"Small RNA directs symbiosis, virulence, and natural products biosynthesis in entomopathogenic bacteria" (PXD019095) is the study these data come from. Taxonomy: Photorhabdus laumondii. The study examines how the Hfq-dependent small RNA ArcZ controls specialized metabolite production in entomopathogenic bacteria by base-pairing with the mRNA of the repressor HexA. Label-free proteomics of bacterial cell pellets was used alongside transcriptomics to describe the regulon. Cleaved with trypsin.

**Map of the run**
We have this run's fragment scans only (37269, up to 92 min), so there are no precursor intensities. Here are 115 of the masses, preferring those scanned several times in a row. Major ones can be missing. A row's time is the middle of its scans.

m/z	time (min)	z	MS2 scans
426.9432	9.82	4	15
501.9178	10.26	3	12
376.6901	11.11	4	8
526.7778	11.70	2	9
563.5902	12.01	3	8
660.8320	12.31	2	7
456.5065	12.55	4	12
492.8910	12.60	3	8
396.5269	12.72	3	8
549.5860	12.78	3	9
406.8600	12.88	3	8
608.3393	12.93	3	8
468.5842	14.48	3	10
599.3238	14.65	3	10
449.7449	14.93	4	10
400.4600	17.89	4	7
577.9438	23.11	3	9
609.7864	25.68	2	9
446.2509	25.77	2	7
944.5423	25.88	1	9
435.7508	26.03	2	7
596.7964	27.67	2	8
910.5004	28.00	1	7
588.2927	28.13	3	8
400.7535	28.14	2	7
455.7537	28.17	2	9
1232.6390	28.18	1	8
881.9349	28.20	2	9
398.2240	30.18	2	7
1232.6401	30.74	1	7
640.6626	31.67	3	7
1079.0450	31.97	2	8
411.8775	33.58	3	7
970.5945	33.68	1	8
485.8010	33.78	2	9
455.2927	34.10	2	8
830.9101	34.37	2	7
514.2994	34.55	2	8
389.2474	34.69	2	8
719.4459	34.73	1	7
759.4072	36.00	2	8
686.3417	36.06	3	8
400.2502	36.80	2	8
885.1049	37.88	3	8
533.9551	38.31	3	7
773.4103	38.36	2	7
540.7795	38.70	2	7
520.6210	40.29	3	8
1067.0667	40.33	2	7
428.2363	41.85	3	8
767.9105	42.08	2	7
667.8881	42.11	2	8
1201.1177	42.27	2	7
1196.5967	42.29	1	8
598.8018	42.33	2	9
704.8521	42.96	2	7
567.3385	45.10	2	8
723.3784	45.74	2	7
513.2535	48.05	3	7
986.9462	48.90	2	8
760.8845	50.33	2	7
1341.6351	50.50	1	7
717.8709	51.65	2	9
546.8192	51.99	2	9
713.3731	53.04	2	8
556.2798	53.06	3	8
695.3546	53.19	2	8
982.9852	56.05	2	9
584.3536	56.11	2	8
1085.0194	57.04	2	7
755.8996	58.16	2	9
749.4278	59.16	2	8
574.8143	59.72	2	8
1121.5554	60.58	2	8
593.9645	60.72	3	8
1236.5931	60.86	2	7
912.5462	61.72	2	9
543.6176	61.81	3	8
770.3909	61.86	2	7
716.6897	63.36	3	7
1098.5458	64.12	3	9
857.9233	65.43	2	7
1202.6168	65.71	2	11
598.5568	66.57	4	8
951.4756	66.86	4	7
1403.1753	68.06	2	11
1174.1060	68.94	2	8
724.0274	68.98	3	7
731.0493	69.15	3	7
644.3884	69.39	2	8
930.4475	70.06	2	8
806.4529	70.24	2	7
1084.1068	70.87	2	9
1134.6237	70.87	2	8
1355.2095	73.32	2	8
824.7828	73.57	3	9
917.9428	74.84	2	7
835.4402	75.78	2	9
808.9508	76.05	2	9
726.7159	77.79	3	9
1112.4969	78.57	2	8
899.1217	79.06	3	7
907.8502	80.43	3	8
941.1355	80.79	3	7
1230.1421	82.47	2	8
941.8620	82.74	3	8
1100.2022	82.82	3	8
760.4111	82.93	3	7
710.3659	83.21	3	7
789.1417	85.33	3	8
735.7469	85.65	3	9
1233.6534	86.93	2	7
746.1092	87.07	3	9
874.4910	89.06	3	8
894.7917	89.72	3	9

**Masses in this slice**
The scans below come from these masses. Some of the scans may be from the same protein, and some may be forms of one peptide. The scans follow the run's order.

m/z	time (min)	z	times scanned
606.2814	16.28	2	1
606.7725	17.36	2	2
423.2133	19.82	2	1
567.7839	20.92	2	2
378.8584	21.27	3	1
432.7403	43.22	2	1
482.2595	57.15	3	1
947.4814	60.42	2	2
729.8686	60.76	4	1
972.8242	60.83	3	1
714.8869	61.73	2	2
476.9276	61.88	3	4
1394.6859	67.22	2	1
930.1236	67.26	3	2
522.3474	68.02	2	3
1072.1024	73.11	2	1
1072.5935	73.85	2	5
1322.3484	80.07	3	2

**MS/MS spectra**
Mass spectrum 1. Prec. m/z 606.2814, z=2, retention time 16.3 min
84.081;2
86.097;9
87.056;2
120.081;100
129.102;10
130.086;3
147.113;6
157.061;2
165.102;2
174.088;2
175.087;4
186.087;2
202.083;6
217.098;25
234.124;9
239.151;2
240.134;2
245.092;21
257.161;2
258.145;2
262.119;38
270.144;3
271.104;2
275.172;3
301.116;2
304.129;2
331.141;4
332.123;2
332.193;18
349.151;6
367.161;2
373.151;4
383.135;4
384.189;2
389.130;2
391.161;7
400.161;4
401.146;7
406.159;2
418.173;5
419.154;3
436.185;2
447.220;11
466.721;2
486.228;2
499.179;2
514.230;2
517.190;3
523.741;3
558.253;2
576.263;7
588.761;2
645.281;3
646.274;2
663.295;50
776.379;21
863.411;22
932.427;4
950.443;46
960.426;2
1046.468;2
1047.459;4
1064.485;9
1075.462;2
Hits:
1. FNSSISEDGQK (99%)
Protein: Acetyltransferase component of pyruvate dehydrogenase complex (aceF, A0A6L9JLF1)
Fragment annotation: 147.113 y1, 275.172 y2, 332.193 y3, 447.220 y4, 576.263 y5, 663.295 y6, 776.379 y7, 863.411 y8, 950.443 y9, 1064.485 y10, 262.119 b2, 349.151 b3, 436.185 b4, 129.102 y1-H2O, 130.086 y1-NH3, 257.161 y2-H2O, 258.145 y2-NH3, 558.253 y5-H2O, 645.281 y6-H2O, 646.274 y6-NH3, 932.427 y9-H2O, 466.721 y9-H2O²⁺, 1046.468 y10-H2O, 523.741 y10-H2O²⁺, 245.092 b2-NH3, 331.141 b3-H2O, 332.123 b3-NH3, 418.173 b4-H2O, 419.154 b4-NH3, 234.124 a2, 174.088 internal NS-CO, 186.087 internal GQ, 202.083 internal NS, 301.116 internal DGQ, 389.130 internal SEDG, 84.081 K-NH3 immonium, 86.097 L/I immonium, 87.056 N immonium, 120.081 F immonium

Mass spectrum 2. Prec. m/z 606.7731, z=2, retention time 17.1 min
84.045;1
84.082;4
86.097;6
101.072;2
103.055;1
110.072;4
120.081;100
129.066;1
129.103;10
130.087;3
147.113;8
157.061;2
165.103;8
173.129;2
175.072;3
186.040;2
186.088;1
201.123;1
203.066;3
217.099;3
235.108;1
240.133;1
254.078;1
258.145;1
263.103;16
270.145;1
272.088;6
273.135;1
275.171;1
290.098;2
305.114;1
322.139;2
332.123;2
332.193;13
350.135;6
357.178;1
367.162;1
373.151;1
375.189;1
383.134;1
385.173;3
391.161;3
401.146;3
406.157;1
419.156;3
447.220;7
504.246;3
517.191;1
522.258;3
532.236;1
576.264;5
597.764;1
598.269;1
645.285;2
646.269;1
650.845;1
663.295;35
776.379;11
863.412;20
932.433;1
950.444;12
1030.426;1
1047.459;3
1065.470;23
Compared with scan 1, the neutral mass is about 0.98 Da heavier. The peaks in common include scan 1's y2, y3, y4, y5, y6, y7, y8 and y9. Moved by the same mass: scan 1's b2 to 263.103, b3 to 350.135, y10 to 1065.470.
Hits:
1. FN[Deamidated]SSISEDGQK (99%)
Protein: Acetyltransferase component of pyruvate dehydrogenase complex (aceF, A0A6L9JLF1)
Fragment annotation: 147.113 y1, 275.171 y2, 332.193 y3, 447.220 y4, 576.264 y5, 663.295 y6, 776.379 y7, 863.412 y8, 950.444 y9, 1065.470 y10, 263.103 b2, 350.135 b3, 129.103 y1-H2O, 130.087 y1-NH3, 258.145 y2-NH3, 645.285 y6-H2O, 646.269 y6-NH3, 932.433 y9-H2O, 1047.459 y10-H2O, 332.123 b3-H2O, 419.156 b4-H2O, 532.236 b5-H2O, 235.108 a2, 322.139 a3, 597.764 precursor-H2O²⁺, 157.061 internal SS-H2O, 173.129 internal SI-CO, 175.072 internal SS, 186.088 internal GQ, 201.123 internal SI, 203.066 internal N[Deamidated]S, 272.088 internal N[Deamidated]SS-H2O, 290.098 internal N[Deamidated]SS, 375.189 internal SSIS, 84.045 E-H2O immonium, 84.082 K-NH3 immonium, 86.097 L/I immonium, 101.072 Q immonium, 120.081 F immonium, 598.269 precursor-H2O²⁺ 13C

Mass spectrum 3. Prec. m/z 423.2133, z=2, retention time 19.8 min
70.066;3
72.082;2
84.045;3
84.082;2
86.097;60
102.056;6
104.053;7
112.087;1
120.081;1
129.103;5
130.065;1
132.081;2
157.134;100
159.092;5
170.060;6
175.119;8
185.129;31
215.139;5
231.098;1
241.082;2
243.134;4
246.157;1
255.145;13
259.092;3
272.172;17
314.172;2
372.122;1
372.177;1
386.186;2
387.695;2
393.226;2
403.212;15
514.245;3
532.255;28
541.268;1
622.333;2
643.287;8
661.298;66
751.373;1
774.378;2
Hits:
1. ALEEMPR (99%)
Protein: Acetyltransferase component of pyruvate dehydrogenase complex (aceF, A0A6L9JLF1)
Fragment annotation: 175.119 y1, 272.172 y2, 403.212 y3, 532.255 y4, 661.298 y5, 774.378 y6, 387.695 y6²⁺, 185.129 b2, 314.172 b3, 255.145 y2-NH3, 386.186 y3-NH3, 514.245 y4-H2O, 643.287 y5-H2O, 157.134 a2, 215.139 internal LE-CO, 231.098 internal EE-CO, 241.082 internal EE-H2O, 243.134 internal LE, 259.092 internal EE, 372.177 internal LEE, 70.066 P immonium, 84.045 E-H2O immonium, 86.097 L/I immonium, 102.056 E immonium, 104.053 M immonium, 112.087 R-NH3 immonium

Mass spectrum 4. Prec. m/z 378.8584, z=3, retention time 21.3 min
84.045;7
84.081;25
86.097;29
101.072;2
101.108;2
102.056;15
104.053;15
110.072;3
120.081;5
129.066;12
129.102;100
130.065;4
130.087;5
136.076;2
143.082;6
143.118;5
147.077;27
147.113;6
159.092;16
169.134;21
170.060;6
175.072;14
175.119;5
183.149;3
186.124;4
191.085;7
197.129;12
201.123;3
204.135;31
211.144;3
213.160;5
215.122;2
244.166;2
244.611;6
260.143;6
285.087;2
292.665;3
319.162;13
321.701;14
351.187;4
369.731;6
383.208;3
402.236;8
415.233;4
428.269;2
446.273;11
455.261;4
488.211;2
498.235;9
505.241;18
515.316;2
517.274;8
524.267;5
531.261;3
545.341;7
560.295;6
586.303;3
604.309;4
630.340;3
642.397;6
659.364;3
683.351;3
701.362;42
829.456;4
Hits:
1. SSMKPVWN[Deamidated]GK (99%)
Protein: Acetyltransferase component of pyruvate dehydrogenase complex (aceF, A0A6L9JLF1)
Fragment annotation: 147.113 y1, 204.135 y2, 319.162 y3, 505.241 y4, 604.309 y5, 701.362 y6, 351.187 y6²⁺, 829.456 y7, 415.233 y7²⁺, 524.267 y9²⁺, 175.072 b2, 531.261 b5, 129.102 y1-H2O, 130.087 y1-NH3, 186.124 y2-H2O, 488.211 y4-NH3, 244.611 y4-NH3²⁺, 147.077 a2, 383.208 internal PVW, 498.235 internal PVWN[Deamidated], 84.081 K-NH3 immonium, 101.108 K immonium, 104.053 M immonium, 159.092 W immonium

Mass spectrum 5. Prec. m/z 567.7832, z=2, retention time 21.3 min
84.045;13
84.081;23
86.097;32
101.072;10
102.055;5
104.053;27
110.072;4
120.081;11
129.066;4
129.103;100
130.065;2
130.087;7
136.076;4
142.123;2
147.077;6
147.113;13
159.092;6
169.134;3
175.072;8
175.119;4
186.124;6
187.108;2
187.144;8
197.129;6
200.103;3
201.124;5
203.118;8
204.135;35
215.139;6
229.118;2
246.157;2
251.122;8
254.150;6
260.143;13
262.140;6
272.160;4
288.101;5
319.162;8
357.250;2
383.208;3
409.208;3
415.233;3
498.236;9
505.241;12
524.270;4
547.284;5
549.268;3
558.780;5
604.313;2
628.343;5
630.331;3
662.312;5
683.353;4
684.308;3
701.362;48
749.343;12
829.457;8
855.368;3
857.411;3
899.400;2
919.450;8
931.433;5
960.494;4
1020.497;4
The same neutral mass as scan 4, at another charge and at about the same time. The peaks in common include that scan's y2, y3, y4, y5, y6, y7, y7²⁺ and y9²⁺.
Hits:
1. SSMKPVWN[Deamidated]GK (99%)
Protein: Acetyltransferase component of pyruvate dehydrogenase complex (aceF, A0A6L9JLF1)
Fragment annotation: 147.113 y1, 204.135 y2, 319.162 y3, 505.241 y4, 604.313 y5, 701.362 y6, 829.457 y7, 415.233 y7²⁺, 960.494 y8, 524.270 y9²⁺, 175.072 b2, 630.331 b6, 931.433 b8, 129.103 y1-H2O, 130.087 y1-NH3, 186.124 y2-H2O, 187.108 y2-NH3, 288.101 b3-H2O, 147.077 a2, 558.780 precursor-H2O²⁺, 383.208 internal PVW, 498.236 internal PVWN[Deamidated], 84.081 K-NH3 immonium, 104.053 M immonium, 159.092 W immonium

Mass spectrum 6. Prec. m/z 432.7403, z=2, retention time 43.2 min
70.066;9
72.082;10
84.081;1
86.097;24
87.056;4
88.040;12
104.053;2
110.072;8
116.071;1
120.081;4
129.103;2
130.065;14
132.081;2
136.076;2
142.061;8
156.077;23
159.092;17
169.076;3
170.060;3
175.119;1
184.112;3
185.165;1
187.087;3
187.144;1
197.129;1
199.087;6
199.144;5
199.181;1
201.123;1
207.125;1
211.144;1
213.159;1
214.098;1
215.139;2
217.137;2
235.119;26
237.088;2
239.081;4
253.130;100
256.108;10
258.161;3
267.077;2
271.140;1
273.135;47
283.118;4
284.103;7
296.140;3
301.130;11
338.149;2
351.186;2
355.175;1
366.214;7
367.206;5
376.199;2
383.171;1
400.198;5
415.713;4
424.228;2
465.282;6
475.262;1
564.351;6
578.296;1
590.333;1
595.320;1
Hits:
1. NWVVIPH (99%)
Protein: Acetyltransferase component of pyruvate dehydrogenase complex (aceF, A0A6L9JLF1)
Fragment annotation: 156.077 y1, 253.130 y2, 366.214 y3, 465.282 y4, 564.351 y5, 301.130 b2, 400.198 b3, 235.119 y2-H2O, 283.118 b2-H2O, 284.103 b2-NH3, 383.171 b3-NH3, 595.320 b5-NH3, 87.056 a1, 273.135 a2, 424.228 precursor-NH3²⁺, 185.165 internal VI-CO, 199.144 internal VV, 211.144 internal IP, 213.159 internal VI, 70.066 P immonium, 72.082 V immonium, 86.097 L/I immonium, 110.072 H immonium, 159.092 W immonium

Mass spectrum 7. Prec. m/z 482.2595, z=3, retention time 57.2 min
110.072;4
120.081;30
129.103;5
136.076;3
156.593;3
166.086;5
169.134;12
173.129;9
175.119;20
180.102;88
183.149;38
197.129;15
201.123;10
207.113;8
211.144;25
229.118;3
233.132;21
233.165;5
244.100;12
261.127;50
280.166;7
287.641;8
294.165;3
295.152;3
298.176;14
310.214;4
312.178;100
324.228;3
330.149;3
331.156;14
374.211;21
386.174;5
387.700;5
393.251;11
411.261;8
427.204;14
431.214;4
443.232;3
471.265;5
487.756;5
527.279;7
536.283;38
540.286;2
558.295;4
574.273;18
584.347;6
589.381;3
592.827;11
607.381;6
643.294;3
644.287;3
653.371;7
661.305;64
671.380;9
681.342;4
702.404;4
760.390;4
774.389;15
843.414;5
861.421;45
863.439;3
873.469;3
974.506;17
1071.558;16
Hits:
1. LM[Oxidation]LPLSLSFDHR (99%)
Protein: Acetyltransferase component of pyruvate dehydrogenase complex (aceF, A0A6L9JLF1)
Fragment annotation: 175.119 y1, 312.178 y2, 156.593 y2²⁺, 427.204 y3, 574.273 y4, 287.641 y4²⁺, 661.305 y5, 331.156 y5²⁺, 774.389 y6, 387.700 y6²⁺, 861.421 y7, 431.214 y7²⁺, 974.506 y8, 487.756 y8²⁺, 1071.558 y9, 536.283 y9²⁺, 592.827 y10²⁺, 261.127 b2, 374.211 b3, 471.265 b4, 584.347 b5, 671.380 b6, 294.165 y2-H2O, 295.152 y2-NH3, 643.294 y5-H2O, 843.414 y7-H2O, 527.279 y9-H2O²⁺, 197.129 b2-CH4SO, 310.214 b3-CH4SO, 607.381 b6-CH4SO, 653.371 b6-H2O, 233.132 a2, 173.129 internal LS-CO, 183.149 internal LP-CO, 201.123 internal LS, 211.144 internal LP, 280.166 internal PLS-H2O, 298.176 internal PLS, 324.228 internal LPL, 411.261 internal LPLS, 110.072 H immonium, 120.081 F immonium, 644.287 y5-H2O 13C

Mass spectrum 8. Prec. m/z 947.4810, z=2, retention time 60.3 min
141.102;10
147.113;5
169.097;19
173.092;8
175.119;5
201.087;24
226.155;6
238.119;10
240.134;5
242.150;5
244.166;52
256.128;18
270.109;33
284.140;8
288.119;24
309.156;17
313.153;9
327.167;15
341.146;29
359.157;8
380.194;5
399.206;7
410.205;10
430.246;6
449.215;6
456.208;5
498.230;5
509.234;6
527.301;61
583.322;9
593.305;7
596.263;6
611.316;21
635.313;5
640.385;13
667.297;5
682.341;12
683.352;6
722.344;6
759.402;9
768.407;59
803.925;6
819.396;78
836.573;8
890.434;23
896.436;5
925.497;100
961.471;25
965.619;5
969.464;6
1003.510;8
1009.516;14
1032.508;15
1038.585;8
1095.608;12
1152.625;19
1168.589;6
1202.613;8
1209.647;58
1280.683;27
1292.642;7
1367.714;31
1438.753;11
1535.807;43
Hits:
1. AESAPASAGGGLPGMLPWPK (99%)
Protein: Acetyltransferase component of pyruvate dehydrogenase complex (aceF, A0A6L9JLF1)
Fragment annotation: 147.113 y1, 244.166 y2, 430.246 y3, 527.301 y4, 640.385 y5, 925.497 y8, 1038.585 y9, 1095.608 y10, 1152.625 y11, 1209.647 y12, 1280.683 y13, 1438.753 y15, 1535.807 y16, 768.407 y16²⁺, 803.925 y17²⁺, 201.087 b2, 288.119 b3, 359.157 b4, 456.208 b5, 969.464 b12, 226.155 y2-H2O, 759.402 y16-H2O²⁺, 270.109 b3-H2O, 341.146 b4-H2O, 509.234 b6-H2O, 596.263 b7-H2O, 173.092 a2, 141.102 internal AP-CO, 169.097 internal AP, 238.119 internal SAP-H2O, 240.134 internal APA, 256.128 internal SAP, 284.140 internal PW, 327.167 internal SAPA, 399.206 internal LPGM, 682.341 internal PGMLPW, 683.352 internal PGMLPW 13C
Probably mixed in: GNPTVEAEVHLEGGFVGLAAAPSGASTGSR (3+), giving 175.119 y1, 635.313 y7, 722.344 y8, 819.396 y9, 890.434 y10, 961.471 y11, 1032.508 y12, 1202.613 y14

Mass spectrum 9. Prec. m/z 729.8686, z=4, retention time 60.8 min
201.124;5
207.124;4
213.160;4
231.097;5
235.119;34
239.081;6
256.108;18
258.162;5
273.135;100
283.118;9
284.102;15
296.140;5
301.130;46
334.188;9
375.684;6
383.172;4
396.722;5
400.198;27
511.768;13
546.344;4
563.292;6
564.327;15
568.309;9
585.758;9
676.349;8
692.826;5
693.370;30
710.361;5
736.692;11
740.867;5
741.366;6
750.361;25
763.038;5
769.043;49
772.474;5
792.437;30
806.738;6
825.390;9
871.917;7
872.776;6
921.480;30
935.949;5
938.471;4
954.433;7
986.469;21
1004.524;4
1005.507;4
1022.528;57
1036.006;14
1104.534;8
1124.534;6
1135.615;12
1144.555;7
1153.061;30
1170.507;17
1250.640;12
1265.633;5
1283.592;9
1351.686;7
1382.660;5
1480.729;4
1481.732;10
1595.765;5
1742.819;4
Hits:
1. NWVVIPHVTQFDETDITEVENFRK (99%)
Protein: Acetyltransferase component of pyruvate dehydrogenase complex (aceF, A0A6L9JLF1)
Fragment annotation: 564.327 y4, 693.370 y5, 792.437 y6, 396.722 y6²⁺, 921.480 y7, 1022.528 y8, 511.768 y8²⁺, 1135.615 y9, 568.309 y9²⁺, 1250.640 y10, 1351.686 y11, 676.349 y11²⁺, 1480.729 y12, 740.867 y12²⁺, 1595.765 y13, 1742.819 y14, 871.917 y14²⁺, 935.949 y15²⁺, 986.469 y16²⁺, 1036.006 y17²⁺, 1104.534 y18²⁺, 736.692 y18³⁺, 1153.061 y19²⁺, 769.043 y19³⁺, 806.738 y20³⁺, 872.776 y22³⁺, 301.130 b2, 400.198 b3, 1004.524 y8-H2O, 1005.507 y8-NH3, 1144.555 y19-NH3²⁺, 283.118 b2-H2O, 284.102 b2-NH3, 383.172 b3-NH3, 710.361 b12-NH3²⁺, 273.135 a2, 201.124 internal VT, 207.124 internal PH-CO, 213.160 internal VI, 231.097 internal ET, 235.119 internal PH, 334.188 internal PHV, 563.292 internal PHVTQ, 741.366 y12²⁺ 13C

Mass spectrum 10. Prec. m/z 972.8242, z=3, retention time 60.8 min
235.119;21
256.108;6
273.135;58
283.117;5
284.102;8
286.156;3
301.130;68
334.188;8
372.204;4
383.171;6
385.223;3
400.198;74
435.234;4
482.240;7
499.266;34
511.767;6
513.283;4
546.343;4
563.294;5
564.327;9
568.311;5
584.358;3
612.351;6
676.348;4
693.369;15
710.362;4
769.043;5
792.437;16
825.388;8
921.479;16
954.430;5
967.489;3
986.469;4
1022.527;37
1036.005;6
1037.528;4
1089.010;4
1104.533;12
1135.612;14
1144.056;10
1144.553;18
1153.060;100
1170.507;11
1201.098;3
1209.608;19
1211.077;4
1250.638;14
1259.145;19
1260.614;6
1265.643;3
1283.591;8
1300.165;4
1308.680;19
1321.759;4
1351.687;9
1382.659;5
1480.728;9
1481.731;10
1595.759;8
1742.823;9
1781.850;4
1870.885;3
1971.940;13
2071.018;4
The same neutral mass as scan 9, at another charge and at about the same time. Recurring here: that scan's y11²⁺, y12, y13, y14, y16²⁺, y17²⁺, y18²⁺ and y19²⁺.
Hits:
1. NWVVIPHVTQFDETDITEVENFRK (99%)
Protein: Acetyltransferase component of pyruvate dehydrogenase complex (aceF, A0A6L9JLF1)
Fragment annotation: 564.327 y4, 693.369 y5, 792.437 y6, 921.479 y7, 1022.527 y8, 511.767 y8²⁺, 1135.612 y9, 568.311 y9²⁺, 1250.638 y10, 1351.687 y11, 676.348 y11²⁺, 1480.728 y12, 1595.759 y13, 1742.823 y14, 1870.885 y15, 1971.940 y16, 986.469 y16²⁺, 1036.005 y17²⁺, 1104.533 y18²⁺, 1153.060 y19²⁺, 1209.608 y20²⁺, 1259.145 y21²⁺, 1308.680 y22²⁺, 301.130 b2, 400.198 b3, 499.266 b4, 612.351 b5, 1781.850 b15, 1144.056 y19-H2O²⁺, 1144.553 y19-NH3²⁺, 1201.098 y20-NH3²⁺, 1300.165 y22-NH3²⁺, 283.117 b2-H2O, 284.102 b2-NH3, 383.171 b3-NH3, 482.240 b4-NH3, 710.362 b12-NH3²⁺, 273.135 a2, 372.204 a3, 584.358 a5, 235.119 internal PH, 286.156 internal WV, 334.188 internal PHV, 385.223 internal WVV, 435.234 internal PHVT, 563.294 internal PHVTQ, 1481.731 y12 13C

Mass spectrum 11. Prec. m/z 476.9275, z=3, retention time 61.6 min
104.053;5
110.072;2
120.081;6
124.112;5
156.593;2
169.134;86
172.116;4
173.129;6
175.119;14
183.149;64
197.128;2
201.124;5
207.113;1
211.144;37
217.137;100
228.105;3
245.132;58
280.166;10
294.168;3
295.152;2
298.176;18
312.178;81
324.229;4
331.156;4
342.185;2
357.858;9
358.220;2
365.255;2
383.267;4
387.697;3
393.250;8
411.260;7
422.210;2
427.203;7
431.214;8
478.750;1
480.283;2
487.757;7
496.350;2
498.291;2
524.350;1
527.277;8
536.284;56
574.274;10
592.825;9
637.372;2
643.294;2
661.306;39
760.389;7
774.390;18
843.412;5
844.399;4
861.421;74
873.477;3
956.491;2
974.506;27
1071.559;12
Compared with scan 7, the neutral mass is about 16.00 Da lighter. Shared peaks include that scan's y6²⁺, y7, y7²⁺, y8, y8²⁺, y9, y9²⁺ and y10²⁺. Shifted by that mass: scan 7's b2 to 245.132, b3 to 358.220.
Hits:
1. LMLPLSLSFDHR (99%)
Protein: Acetyltransferase component of pyruvate dehydrogenase complex (aceF, A0A6L9JLF1)
Fragment annotation: 175.119 y1, 312.178 y2, 156.593 y2²⁺, 427.203 y3, 574.274 y4, 661.306 y5, 331.156 y5²⁺, 774.390 y6, 387.697 y6²⁺, 861.421 y7, 431.214 y7²⁺, 974.506 y8, 487.757 y8²⁺, 1071.559 y9, 536.284 y9²⁺, 357.858 y9³⁺, 592.825 y10²⁺, 245.132 b2, 358.220 b3, 294.168 y2-H2O, 295.152 y2-NH3, 643.294 y5-H2O, 843.412 y7-H2O, 844.399 y7-NH3, 422.210 y7-H2O²⁺, 956.491 y8-H2O, 478.750 y8-H2O²⁺, 527.277 y9-H2O²⁺, 637.372 b6-H2O, 217.137 a2, 173.129 internal LS-CO, 183.149 internal LP-CO, 201.124 internal LS, 211.144 internal LP, 280.166 internal PLS-H2O, 298.176 internal PLS, 324.229 internal LPL, 342.185 internal MLP, 411.260 internal LPLS, 498.291 internal PLSLS, 104.053 M immonium, 110.072 H immonium, 120.081 F immonium

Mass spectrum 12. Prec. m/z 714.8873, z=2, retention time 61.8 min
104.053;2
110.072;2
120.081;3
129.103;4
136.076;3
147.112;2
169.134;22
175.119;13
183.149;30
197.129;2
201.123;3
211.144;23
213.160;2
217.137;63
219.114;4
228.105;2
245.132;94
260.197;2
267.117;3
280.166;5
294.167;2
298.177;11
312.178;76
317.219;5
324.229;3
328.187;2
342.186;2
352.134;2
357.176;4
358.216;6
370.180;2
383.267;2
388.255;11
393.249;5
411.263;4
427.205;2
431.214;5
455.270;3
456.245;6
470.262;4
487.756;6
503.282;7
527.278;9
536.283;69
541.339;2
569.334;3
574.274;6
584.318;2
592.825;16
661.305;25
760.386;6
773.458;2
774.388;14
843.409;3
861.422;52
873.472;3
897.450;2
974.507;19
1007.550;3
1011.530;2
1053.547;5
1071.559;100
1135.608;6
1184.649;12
Same neutral mass as scan 11, in a different charge state and at about the same time. Shared peaks include that scan's y6, y7, y7²⁺, y8, y8²⁺, y9, y9²⁺ and y10²⁺.
Hits:
1. LMLPLSLSFDHR (99%)
Protein: Acetyltransferase component of pyruvate dehydrogenase complex (aceF, A0A6L9JLF1)
Fragment annotation: 175.119 y1, 312.178 y2, 427.205 y3, 574.274 y4, 661.305 y5, 774.388 y6, 861.422 y7, 431.214 y7²⁺, 974.507 y8, 487.756 y8²⁺, 1071.559 y9, 536.283 y9²⁺, 1184.649 y10, 592.825 y10²⁺, 245.132 b2, 358.216 b3, 455.270 b4, 294.167 y2-H2O, 843.409 y7-H2O, 1053.547 y9-H2O, 527.278 y9-H2O²⁺, 217.137 a2, 183.149 internal LP-CO, 201.123 internal LS, 211.144 internal LP, 280.166 internal PLS-H2O, 298.177 internal PLS, 324.229 internal LPL, 342.186 internal MLP, 411.263 internal LPLS, 104.053 M immonium, 110.072 H immonium, 120.081 F immonium
Probably mixed in: LDQLNDLLDGALK (2+), giving 147.112 y1, 260.197 y2, 357.176 b3, 388.255 y4, 470.262 b4, 503.282 y5

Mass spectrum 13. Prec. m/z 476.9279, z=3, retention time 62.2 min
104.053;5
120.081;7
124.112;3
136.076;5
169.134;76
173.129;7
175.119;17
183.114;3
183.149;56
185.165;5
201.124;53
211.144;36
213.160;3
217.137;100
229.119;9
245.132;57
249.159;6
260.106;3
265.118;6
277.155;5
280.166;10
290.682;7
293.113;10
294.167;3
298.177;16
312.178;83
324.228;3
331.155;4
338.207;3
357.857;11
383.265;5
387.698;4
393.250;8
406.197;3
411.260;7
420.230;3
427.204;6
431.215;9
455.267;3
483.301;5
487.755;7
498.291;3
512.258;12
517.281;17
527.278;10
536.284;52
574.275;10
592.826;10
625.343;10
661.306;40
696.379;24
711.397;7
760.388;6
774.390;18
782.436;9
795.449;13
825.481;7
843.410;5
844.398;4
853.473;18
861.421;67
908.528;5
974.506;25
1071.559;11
Same precursor as scan 11. The peaks in common include that scan's y7, y7²⁺, y8, y8²⁺, y9, y9²⁺, y9³⁺ and y10²⁺.
Hits:
1. LMLPLSLSFDHR (99%)
Protein: Acetyltransferase component of pyruvate dehydrogenase complex (aceF, A0A6L9JLF1)
Fragment annotation: 175.119 y1, 312.178 y2, 427.204 y3, 574.275 y4, 661.306 y5, 331.155 y5²⁺, 774.390 y6, 387.698 y6²⁺, 861.421 y7, 431.215 y7²⁺, 974.506 y8, 487.755 y8²⁺, 1071.559 y9, 536.284 y9²⁺, 357.857 y9³⁺, 592.826 y10²⁺, 245.132 b2, 455.267 b4, 294.167 y2-H2O, 843.410 y7-H2O, 844.398 y7-NH3, 527.278 y9-H2O²⁺, 217.137 a2, 173.129 internal LS-CO, 183.114 internal LS-H2O, 183.149 internal LP-CO, 201.124 internal LS, 211.144 internal LP, 280.166 internal PLS-H2O, 298.177 internal PLS, 324.228 internal LPL, 411.260 internal LPLS, 498.291 internal PLSLS, 104.053 M immonium, 120.081 F immonium

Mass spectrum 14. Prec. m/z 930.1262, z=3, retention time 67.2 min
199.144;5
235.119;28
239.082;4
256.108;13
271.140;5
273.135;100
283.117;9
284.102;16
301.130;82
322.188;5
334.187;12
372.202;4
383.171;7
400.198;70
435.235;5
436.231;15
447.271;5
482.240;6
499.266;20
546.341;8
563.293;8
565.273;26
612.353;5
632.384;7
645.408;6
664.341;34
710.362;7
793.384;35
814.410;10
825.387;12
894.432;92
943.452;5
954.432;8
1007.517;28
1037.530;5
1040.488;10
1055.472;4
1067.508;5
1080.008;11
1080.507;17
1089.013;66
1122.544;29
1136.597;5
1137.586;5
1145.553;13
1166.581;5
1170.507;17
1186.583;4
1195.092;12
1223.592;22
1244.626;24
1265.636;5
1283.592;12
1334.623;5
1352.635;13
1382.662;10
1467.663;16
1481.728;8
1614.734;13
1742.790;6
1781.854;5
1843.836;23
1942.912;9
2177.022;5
Relative to scan 9, the neutral mass is about 128.09 Da lighter. Shared peaks include that scan's b2 and b3. Moved by the same mass: that scan's y4 to 436.231 (y3 here), y5 to 565.273 (y4 here), y6 to 664.341 (y5 here), y7 to 793.384 (y6 here), y8 to 894.432 (y7 here).
Hits:
1. NWVVIPHVTQFDETDITEVENFR (99%)
Protein: Acetyltransferase component of pyruvate dehydrogenase complex (aceF, A0A6L9JLF1)
Fragment annotation: 322.188 y2, 436.231 y3, 565.273 y4, 664.341 y5, 793.384 y6, 894.432 y7, 1007.517 y8, 1122.544 y9, 1223.592 y10, 1352.635 y11, 1467.663 y12, 1614.734 y13, 1742.790 y14, 1843.836 y15, 1942.912 y16, 1040.488 y17²⁺, 2177.022 y18, 1089.013 y18²⁺, 1145.553 y19²⁺, 1195.092 y20²⁺, 1244.626 y21²⁺, 301.130 b2, 400.198 b3, 499.266 b4, 612.353 b5, 1781.854 b15, 1334.623 y11-H2O, 1080.008 y18-H2O²⁺, 1080.507 y18-NH3²⁺, 1186.583 y20-NH3²⁺, 283.117 b2-H2O, 284.102 b2-NH3, 383.171 b3-NH3, 482.240 b4-NH3, 710.362 b12-NH3²⁺, 273.135 a2, 372.202 a3, 199.144 internal VV, 235.119 internal PH, 334.187 internal PHV, 435.235 internal PHVT, 447.271 internal VIPH, 563.293 internal PHVTQ

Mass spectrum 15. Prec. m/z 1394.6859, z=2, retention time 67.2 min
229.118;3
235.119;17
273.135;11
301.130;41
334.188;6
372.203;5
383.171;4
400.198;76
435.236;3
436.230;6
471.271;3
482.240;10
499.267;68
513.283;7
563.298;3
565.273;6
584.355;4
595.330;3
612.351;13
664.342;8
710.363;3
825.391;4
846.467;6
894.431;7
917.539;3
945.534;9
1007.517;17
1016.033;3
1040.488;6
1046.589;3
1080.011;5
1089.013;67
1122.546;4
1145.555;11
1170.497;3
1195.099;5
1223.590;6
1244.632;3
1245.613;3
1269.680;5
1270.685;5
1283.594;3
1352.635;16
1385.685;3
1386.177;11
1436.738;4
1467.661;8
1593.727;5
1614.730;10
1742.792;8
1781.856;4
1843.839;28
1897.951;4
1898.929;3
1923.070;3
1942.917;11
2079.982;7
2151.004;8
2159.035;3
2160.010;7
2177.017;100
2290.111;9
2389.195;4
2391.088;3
The same neutral mass as scan 14, in a different charge state and at about the same time. The peaks in common include scan 14's y15, y16, y17²⁺, y18, y18²⁺, y19²⁺, y20²⁺ and y21²⁺.
Hits:
1. NWVVIPHVTQFDETDITEVENFR (99%)
Protein: Acetyltransferase component of pyruvate dehydrogenase complex (aceF, A0A6L9JLF1)
Fragment annotation: 436.230 y3, 565.273 y4, 664.342 y5, 894.431 y7, 1007.517 y8, 1122.546 y9, 1223.590 y10, 1352.635 y11, 1467.661 y12, 1614.730 y13, 1742.792 y14, 1843.839 y15, 1942.917 y16, 2079.982 y17, 1040.488 y17²⁺, 2177.017 y18, 1089.013 y18²⁺, 2290.111 y19, 1145.555 y19²⁺, 1195.099 y20²⁺, 1244.632 y21²⁺, 301.130 b2, 400.198 b3, 499.267 b4, 612.351 b5, 846.467 b7, 945.534 b8, 1046.589 b9, 1436.738 b12, 1781.856 b15, 2160.010 y18-NH3, 1080.011 y18-H2O²⁺, 383.171 b3-NH3, 482.240 b4-NH3, 595.330 b5-NH3, 710.363 b12-NH3²⁺, 273.135 a2, 372.203 a3, 471.271 a4, 584.355 a5, 917.539 a8, 1385.685 precursor-H2O²⁺, 1386.177 precursor-NH3²⁺, 229.118 internal DI, 235.119 internal PH, 334.188 internal PHV, 435.236 internal PHVT, 563.298 internal PHVTQ

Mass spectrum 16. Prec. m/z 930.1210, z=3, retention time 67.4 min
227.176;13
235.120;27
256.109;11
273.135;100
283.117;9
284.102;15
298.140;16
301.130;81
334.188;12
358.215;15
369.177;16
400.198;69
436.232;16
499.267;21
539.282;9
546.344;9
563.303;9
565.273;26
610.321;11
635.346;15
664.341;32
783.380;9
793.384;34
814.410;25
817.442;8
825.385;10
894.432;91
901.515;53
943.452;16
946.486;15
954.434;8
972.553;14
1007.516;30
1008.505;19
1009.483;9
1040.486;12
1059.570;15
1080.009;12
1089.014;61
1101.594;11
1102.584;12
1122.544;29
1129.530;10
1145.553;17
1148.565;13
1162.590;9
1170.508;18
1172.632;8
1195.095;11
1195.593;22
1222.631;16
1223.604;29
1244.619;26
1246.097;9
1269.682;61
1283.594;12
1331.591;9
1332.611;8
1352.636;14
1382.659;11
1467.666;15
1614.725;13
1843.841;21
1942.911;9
The same precursor as scan 14 and at about the same time. Shared peaks include scan 14's y13, y15, y16, y17²⁺, y18²⁺, y19²⁺, y20²⁺ and y21²⁺.
Hits:
1. NWVVIPHVTQFDETDITEVENFR (99%)
Protein: Acetyltransferase component of pyruvate dehydrogenase complex (aceF, A0A6L9JLF1)
Fragment annotation: 436.232 y3, 565.273 y4, 664.341 y5, 793.384 y6, 894.432 y7, 1007.516 y8, 1122.544 y9, 1223.604 y10, 1352.636 y11, 1467.666 y12, 1614.725 y13, 1843.841 y15, 1942.911 y16, 1040.486 y17²⁺, 1089.014 y18²⁺, 1145.553 y19²⁺, 1195.095 y20²⁺, 1244.619 y21²⁺, 301.130 b2, 400.198 b3, 499.267 b4, 1080.009 y18-H2O²⁺, 283.117 b2-H2O, 284.102 b2-NH3, 273.135 a2, 235.120 internal PH, 334.188 internal PHV, 1008.505 y8 13C, 1195.593 y20²⁺ 13C

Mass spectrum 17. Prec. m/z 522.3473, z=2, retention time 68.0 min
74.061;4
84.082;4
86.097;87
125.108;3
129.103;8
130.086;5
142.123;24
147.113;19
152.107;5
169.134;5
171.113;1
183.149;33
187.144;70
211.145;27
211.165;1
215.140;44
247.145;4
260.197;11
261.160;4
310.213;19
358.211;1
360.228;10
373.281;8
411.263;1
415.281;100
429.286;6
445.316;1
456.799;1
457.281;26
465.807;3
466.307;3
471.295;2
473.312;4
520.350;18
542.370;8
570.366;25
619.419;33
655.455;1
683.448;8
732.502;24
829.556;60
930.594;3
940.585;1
Hits:
1. ITPLVFIIK (99%)
Protein: Acetyltransferase component of pyruvate dehydrogenase complex (aceF, A0A6L9JLF1)
Fragment annotation: 147.113 y1, 260.197 y2, 373.281 y3, 520.350 y4, 619.419 y5, 310.213 y5²⁺, 732.502 y6, 829.556 y7, 415.281 y7²⁺, 465.807 y8²⁺, 215.140 b2, 129.103 y1-H2O, 130.086 y1-NH3, 456.799 y8-H2O²⁺, 187.144 a2, 183.149 internal PL-CO, 211.145 internal PL, 247.145 internal VF, 261.160 internal FI, 360.228 internal LVF, 411.263 internal TPLV, 457.281 internal PLVF, 473.312 internal LVFI, 570.366 internal PLVFI, 683.448 internal PLVFII, 74.061 T immonium, 84.082 K-NH3 immonium, 86.097 L/I immonium, 466.307 y8²⁺ 13C

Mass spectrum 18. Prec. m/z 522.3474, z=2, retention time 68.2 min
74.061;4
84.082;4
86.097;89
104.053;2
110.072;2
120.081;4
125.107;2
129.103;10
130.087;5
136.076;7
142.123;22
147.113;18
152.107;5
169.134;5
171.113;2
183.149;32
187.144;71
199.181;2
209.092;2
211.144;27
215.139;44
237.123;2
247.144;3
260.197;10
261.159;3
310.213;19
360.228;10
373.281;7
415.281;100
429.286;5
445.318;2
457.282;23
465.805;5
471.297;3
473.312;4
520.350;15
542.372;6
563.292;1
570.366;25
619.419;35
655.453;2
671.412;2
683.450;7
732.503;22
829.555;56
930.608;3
The same precursor as scan 17 and at about the same time. Shared peaks include that scan's y3, y4, y5, y5²⁺, y6, y7, y7²⁺ and y8²⁺.
Hits:
1. ITPLVFIIK (99%)
Protein: Acetyltransferase component of pyruvate dehydrogenase complex (aceF, A0A6L9JLF1)
Fragment annotation: 147.113 y1, 260.197 y2, 373.281 y3, 520.350 y4, 619.419 y5, 310.213 y5²⁺, 732.503 y6, 829.555 y7, 415.281 y7²⁺, 930.608 y8, 465.805 y8²⁺, 215.139 b2, 671.412 b6, 129.103 y1-H2O, 130.087 y1-NH3, 187.144 a2, 183.149 internal PL-CO, 211.144 internal PL, 247.144 internal VF, 261.159 internal FI, 360.228 internal LVF, 457.282 internal PLVF, 473.312 internal LVFI, 570.366 internal PLVFI, 683.450 internal PLVFII, 74.061 T immonium, 84.082 K-NH3 immonium, 86.097 L/I immonium, 120.081 F immonium

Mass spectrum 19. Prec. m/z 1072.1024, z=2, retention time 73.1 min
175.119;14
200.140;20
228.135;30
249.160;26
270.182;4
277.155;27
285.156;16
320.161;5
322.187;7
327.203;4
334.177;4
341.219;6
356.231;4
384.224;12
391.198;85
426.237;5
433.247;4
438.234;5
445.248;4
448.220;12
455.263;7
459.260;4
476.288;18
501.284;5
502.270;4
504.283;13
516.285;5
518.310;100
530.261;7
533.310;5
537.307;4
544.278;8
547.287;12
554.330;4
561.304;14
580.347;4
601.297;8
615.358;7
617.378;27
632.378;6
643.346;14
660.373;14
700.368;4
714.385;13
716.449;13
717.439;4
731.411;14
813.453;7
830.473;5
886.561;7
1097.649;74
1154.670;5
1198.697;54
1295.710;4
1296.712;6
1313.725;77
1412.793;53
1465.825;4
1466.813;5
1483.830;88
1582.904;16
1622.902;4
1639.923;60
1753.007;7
Hits:
1. YINIGVAVDTPNGLVVPVFR (99%)
Protein: Acetyltransferase component of pyruvate dehydrogenase complex (aceF, A0A6L9JLF1)
Fragment annotation: 175.119 y1, 322.187 y2, 518.310 y4, 617.378 y5, 716.449 y6, 886.561 y8, 1097.649 y10, 1198.697 y11, 1313.725 y12, 1412.793 y13, 1483.830 y14, 1582.904 y15, 1639.923 y16, 1753.007 y17, 277.155 b2, 391.198 b3, 504.283 b4, 561.304 b5, 660.373 b6, 731.411 b7, 830.473 b8, 501.284 y4-NH3, 1295.710 y12-H2O, 1465.825 y14-H2O, 1466.813 y14-NH3, 1622.902 y16-NH3, 544.278 b5-NH3, 643.346 b6-NH3, 714.385 b7-NH3, 813.453 b8-NH3, 249.160 a2, 476.288 a4, 533.310 a5, 632.378 a6, 200.140 internal IN-CO, 228.135 internal IN, 270.182 internal IGV, 285.156 internal NIG, 327.203 internal GVAV, 341.219 internal INI, 384.224 internal NIGV, 580.347 internal PNGLVV, 1296.712 y12-H2O 13C

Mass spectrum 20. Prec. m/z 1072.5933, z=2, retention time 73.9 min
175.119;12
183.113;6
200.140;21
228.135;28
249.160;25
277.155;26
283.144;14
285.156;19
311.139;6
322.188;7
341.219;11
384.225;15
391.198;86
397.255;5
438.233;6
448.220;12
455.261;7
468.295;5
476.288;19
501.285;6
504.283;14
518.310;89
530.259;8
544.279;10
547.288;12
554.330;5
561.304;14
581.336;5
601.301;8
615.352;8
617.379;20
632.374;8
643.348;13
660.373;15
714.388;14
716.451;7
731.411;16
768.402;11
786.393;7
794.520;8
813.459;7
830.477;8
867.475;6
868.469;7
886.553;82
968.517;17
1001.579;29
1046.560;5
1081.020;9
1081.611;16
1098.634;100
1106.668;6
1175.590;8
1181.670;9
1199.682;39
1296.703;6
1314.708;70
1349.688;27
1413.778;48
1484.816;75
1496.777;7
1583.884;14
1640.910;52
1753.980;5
Compared with scan 19, the neutral mass is about 0.98 Da heavier. Shared peaks include that scan's b7, b8, y1, y2, y4, y5, y6 and y8. Shifted by that mass: that scan's y10 to 1098.634, y11 to 1199.682, y12 to 1314.708, y13 to 1413.778, y14 to 1484.816.
Hits:
1. YINIGVAVDTPN[Deamidated]GLVVPVFR (98%)
Protein: Acetyltransferase component of pyruvate dehydrogenase complex (aceF, A0A6L9JLF1)
Fragment annotation: 175.119 y1, 322.188 y2, 518.310 y4, 617.379 y5, 716.451 y6, 886.553 y8, 1001.579 y9, 1098.634 y10, 1199.682 y11, 1314.708 y12, 1413.778 y13, 1484.816 y14, 1583.884 y15, 1640.910 y16, 1753.980 y17, 277.155 b2, 391.198 b3, 504.283 b4, 561.304 b5, 660.373 b6, 731.411 b7, 830.477 b8, 1046.560 b10, 501.285 y4-NH3, 1081.611 y10-NH3, 1181.670 y11-H2O, 1296.703 y12-H2O, 544.279 b5-NH3, 643.348 b6-NH3, 714.388 b7-NH3, 813.459 b8-NH3, 249.160 a2, 476.288 a4, 632.374 a6, 200.140 internal IN-CO, 228.135 internal IN, 285.156 internal NIG, 341.219 internal INI, 384.225 internal NIGV, 581.336 internal PN[Deamidated]GLVV

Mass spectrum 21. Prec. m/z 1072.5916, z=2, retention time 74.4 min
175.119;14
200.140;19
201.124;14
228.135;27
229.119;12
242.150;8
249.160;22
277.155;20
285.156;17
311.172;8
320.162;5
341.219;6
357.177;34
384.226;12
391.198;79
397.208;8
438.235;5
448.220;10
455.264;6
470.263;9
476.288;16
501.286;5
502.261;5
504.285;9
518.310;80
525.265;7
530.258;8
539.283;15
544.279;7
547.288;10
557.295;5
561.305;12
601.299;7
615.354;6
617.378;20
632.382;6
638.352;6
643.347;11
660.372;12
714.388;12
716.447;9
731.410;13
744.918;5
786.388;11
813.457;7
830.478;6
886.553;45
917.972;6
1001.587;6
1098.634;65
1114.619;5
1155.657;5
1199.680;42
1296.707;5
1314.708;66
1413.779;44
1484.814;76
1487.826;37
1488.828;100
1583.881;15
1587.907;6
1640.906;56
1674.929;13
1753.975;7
The same precursor as scan 20. Recurring here: that scan's y10, y11, y12, y13, y14, y15, y16 and y17.
Hits:
1. YINIGVAVDTPN[Deamidated]GLVVPVFR (98%)
Protein: Acetyltransferase component of pyruvate dehydrogenase complex (aceF, A0A6L9JLF1)
Fragment annotation: 175.119 y1, 518.310 y4, 617.378 y5, 716.447 y6, 886.553 y8, 1001.587 y9, 1098.634 y10, 1199.680 y11, 1314.708 y12, 1413.779 y13, 1484.814 y14, 1583.881 y15, 1640.906 y16, 1753.975 y17, 277.155 b2, 391.198 b3, 504.285 b4, 561.305 b5, 660.372 b6, 731.410 b7, 830.478 b8, 501.286 y4-NH3, 1296.707 y12-H2O, 544.279 b5-NH3, 643.347 b6-NH3, 714.388 b7-NH3, 813.457 b8-NH3, 249.160 a2, 476.288 a4, 632.382 a6, 200.140 internal IN-CO, 228.135 internal IN, 285.156 internal NIG, 341.219 internal INI, 384.226 internal NIGV

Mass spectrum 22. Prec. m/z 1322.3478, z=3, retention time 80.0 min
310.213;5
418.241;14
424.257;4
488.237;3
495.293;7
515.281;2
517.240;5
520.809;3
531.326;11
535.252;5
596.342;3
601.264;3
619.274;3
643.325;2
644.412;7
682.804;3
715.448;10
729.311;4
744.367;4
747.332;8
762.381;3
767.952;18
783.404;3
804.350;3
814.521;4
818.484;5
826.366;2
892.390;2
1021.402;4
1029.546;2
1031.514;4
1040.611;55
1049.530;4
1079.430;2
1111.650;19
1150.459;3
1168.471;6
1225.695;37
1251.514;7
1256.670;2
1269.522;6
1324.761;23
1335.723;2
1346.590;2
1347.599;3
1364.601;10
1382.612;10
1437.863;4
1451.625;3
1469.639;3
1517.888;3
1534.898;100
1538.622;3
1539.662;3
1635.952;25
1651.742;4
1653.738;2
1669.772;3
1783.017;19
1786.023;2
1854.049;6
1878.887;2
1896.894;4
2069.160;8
Hits:
1. LTASDMQGGC[Carbamidomethyl]FTISSLGGIGGTAFTPIVNAPEVAILGVSR (99%)
Protein: Acetyltransferase component of pyruvate dehydrogenase complex (aceF, A0A6L9JLF1)
Fragment annotation: 418.241 y4, 531.326 y5, 644.412 y6, 715.448 y7, 814.521 y8, 1040.611 y10, 520.809 y10²⁺, 1111.650 y11, 1225.695 y12, 1324.761 y13, 1437.863 y14, 1534.898 y15, 767.952 y15²⁺, 1635.952 y16, 818.484 y16²⁺, 1783.017 y17, 1854.049 y18, 2069.160 y21, 488.237 b5, 619.274 b6, 747.332 b7, 804.350 b8, 1021.402 b10, 1168.471 b11, 1269.522 b12, 1382.612 b13, 1469.639 b14, 1669.772 b16, 1896.894 b19, 1517.888 y15-NH3, 601.264 b6-H2O, 729.311 b7-H2O, 1150.459 b11-H2O, 1251.514 b12-H2O, 1364.601 b13-H2O, 1451.625 b14-H2O, 1539.662 b15-NH3, 1651.742 b16-H2O, 1878.887 b19-H2O, 310.213 internal PIV, 424.257 internal PIVN, 495.293 internal PIVNA

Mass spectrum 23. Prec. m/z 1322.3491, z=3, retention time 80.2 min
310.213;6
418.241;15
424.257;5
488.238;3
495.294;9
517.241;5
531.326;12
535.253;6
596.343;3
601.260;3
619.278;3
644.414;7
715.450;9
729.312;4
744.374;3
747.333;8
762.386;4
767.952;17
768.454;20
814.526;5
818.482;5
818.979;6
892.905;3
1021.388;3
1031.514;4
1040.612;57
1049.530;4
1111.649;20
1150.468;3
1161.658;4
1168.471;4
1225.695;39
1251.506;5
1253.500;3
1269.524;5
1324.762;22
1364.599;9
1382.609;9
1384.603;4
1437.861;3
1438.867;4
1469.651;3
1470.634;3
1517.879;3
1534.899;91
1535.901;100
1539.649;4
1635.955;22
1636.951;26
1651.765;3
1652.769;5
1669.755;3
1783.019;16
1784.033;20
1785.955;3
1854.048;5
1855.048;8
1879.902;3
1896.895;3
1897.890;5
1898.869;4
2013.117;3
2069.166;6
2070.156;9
Same precursor as scan 22 and at about the same time. The peaks in common include that scan's y14, y15, y15²⁺, y16, y16²⁺, y17, y18 and y21.
Hits:
1. LTASDMQGGC[Carbamidomethyl]FTISSLGGIGGTAFTPIVNAPEVAILGVSR (99%)
Protein: Acetyltransferase component of pyruvate dehydrogenase complex (aceF, A0A6L9JLF1)
Fragment annotation: 418.241 y4, 531.326 y5, 644.414 y6, 715.450 y7, 814.526 y8, 1040.612 y10, 1111.649 y11, 1225.695 y12, 1324.762 y13, 1437.861 y14, 1534.899 y15, 767.952 y15²⁺, 1635.955 y16, 818.482 y16²⁺, 1783.019 y17, 1854.048 y18, 2069.166 y21, 488.238 b5, 619.278 b6, 747.333 b7, 1168.471 b11, 1269.524 b12, 1382.609 b13, 1469.651 b14, 1669.755 b16, 1896.895 b19, 1517.879 y15-NH3, 601.260 b6-H2O, 729.312 b7-H2O, 1150.468 b11-H2O, 1251.506 b12-H2O, 1364.599 b13-H2O, 1539.649 b15-NH3, 1651.765 b16-H2O, 310.213 internal PIV, 424.257 internal PIVN, 495.294 internal PIVNA, 768.454 y15²⁺ 13C, 818.979 y16²⁺ 13C, 1438.867 y14 13C, 1470.634 b14 13C, 1535.901 y15 13C, 1636.951 y16 13C, 1652.769 b16-H2O 13C, 1784.033 y17 13C, 1855.048 y18 13C, 1897.890 b19 13C, 1898.869 b19 13C2, 2070.156 y21 13C

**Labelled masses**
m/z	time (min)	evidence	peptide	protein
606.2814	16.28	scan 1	FNSSISEDGQK	aceF
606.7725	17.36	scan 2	FN[Deamidated]SSISEDGQK	aceF
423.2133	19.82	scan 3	ALEEMPR	aceF
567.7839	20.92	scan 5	SSMKPVWN[Deamidated]GK	aceF
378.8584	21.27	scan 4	SSMKPVWN[Deamidated]GK	aceF
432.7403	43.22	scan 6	NWVVIPH	aceF
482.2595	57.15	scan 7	LM[Oxidation]LPLSLSFDHR	aceF
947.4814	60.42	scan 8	AESAPASAGGGLPGMLPWPK	aceF
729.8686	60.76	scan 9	NWVVIPHVTQFDETDITEVENFRK	aceF
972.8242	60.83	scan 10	NWVVIPHVTQFDETDITEVENFRK	aceF
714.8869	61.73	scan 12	LMLPLSLSFDHR	aceF
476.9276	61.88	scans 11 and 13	LMLPLSLSFDHR	aceF
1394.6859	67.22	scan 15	NWVVIPHVTQFDETDITEVENFR	aceF
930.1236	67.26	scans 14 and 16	NWVVIPHVTQFDETDITEVENFR	aceF
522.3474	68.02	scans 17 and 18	ITPLVFIIK	aceF
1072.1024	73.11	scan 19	YINIGVAVDTPNGLVVPVFR	aceF
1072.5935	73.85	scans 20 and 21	YINIGVAVDTPN[Deamidated]GLVVPVFR	aceF
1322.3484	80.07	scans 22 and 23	LTASDMQGGC[Carbamidomethyl]FTISSLGGIGGTAFTPIVNAPEVAILGVSR	aceF

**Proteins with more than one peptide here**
- Scans 1, 2, 3, 4, 5, 6, 7, 8, 9, 10, 11, 12, 13, 14, 15, 16, 17, 18, 19, 20, 21, 22 and 23: 11 peptides of Acetyltransferase component of pyruvate dehydrogenase complex (aceF, A0A6L9JLF1). These scans cover residues 274-293, 321-344, 359-367, 372-389, 395-414, 440-489 and 495-506 of its 532 residues.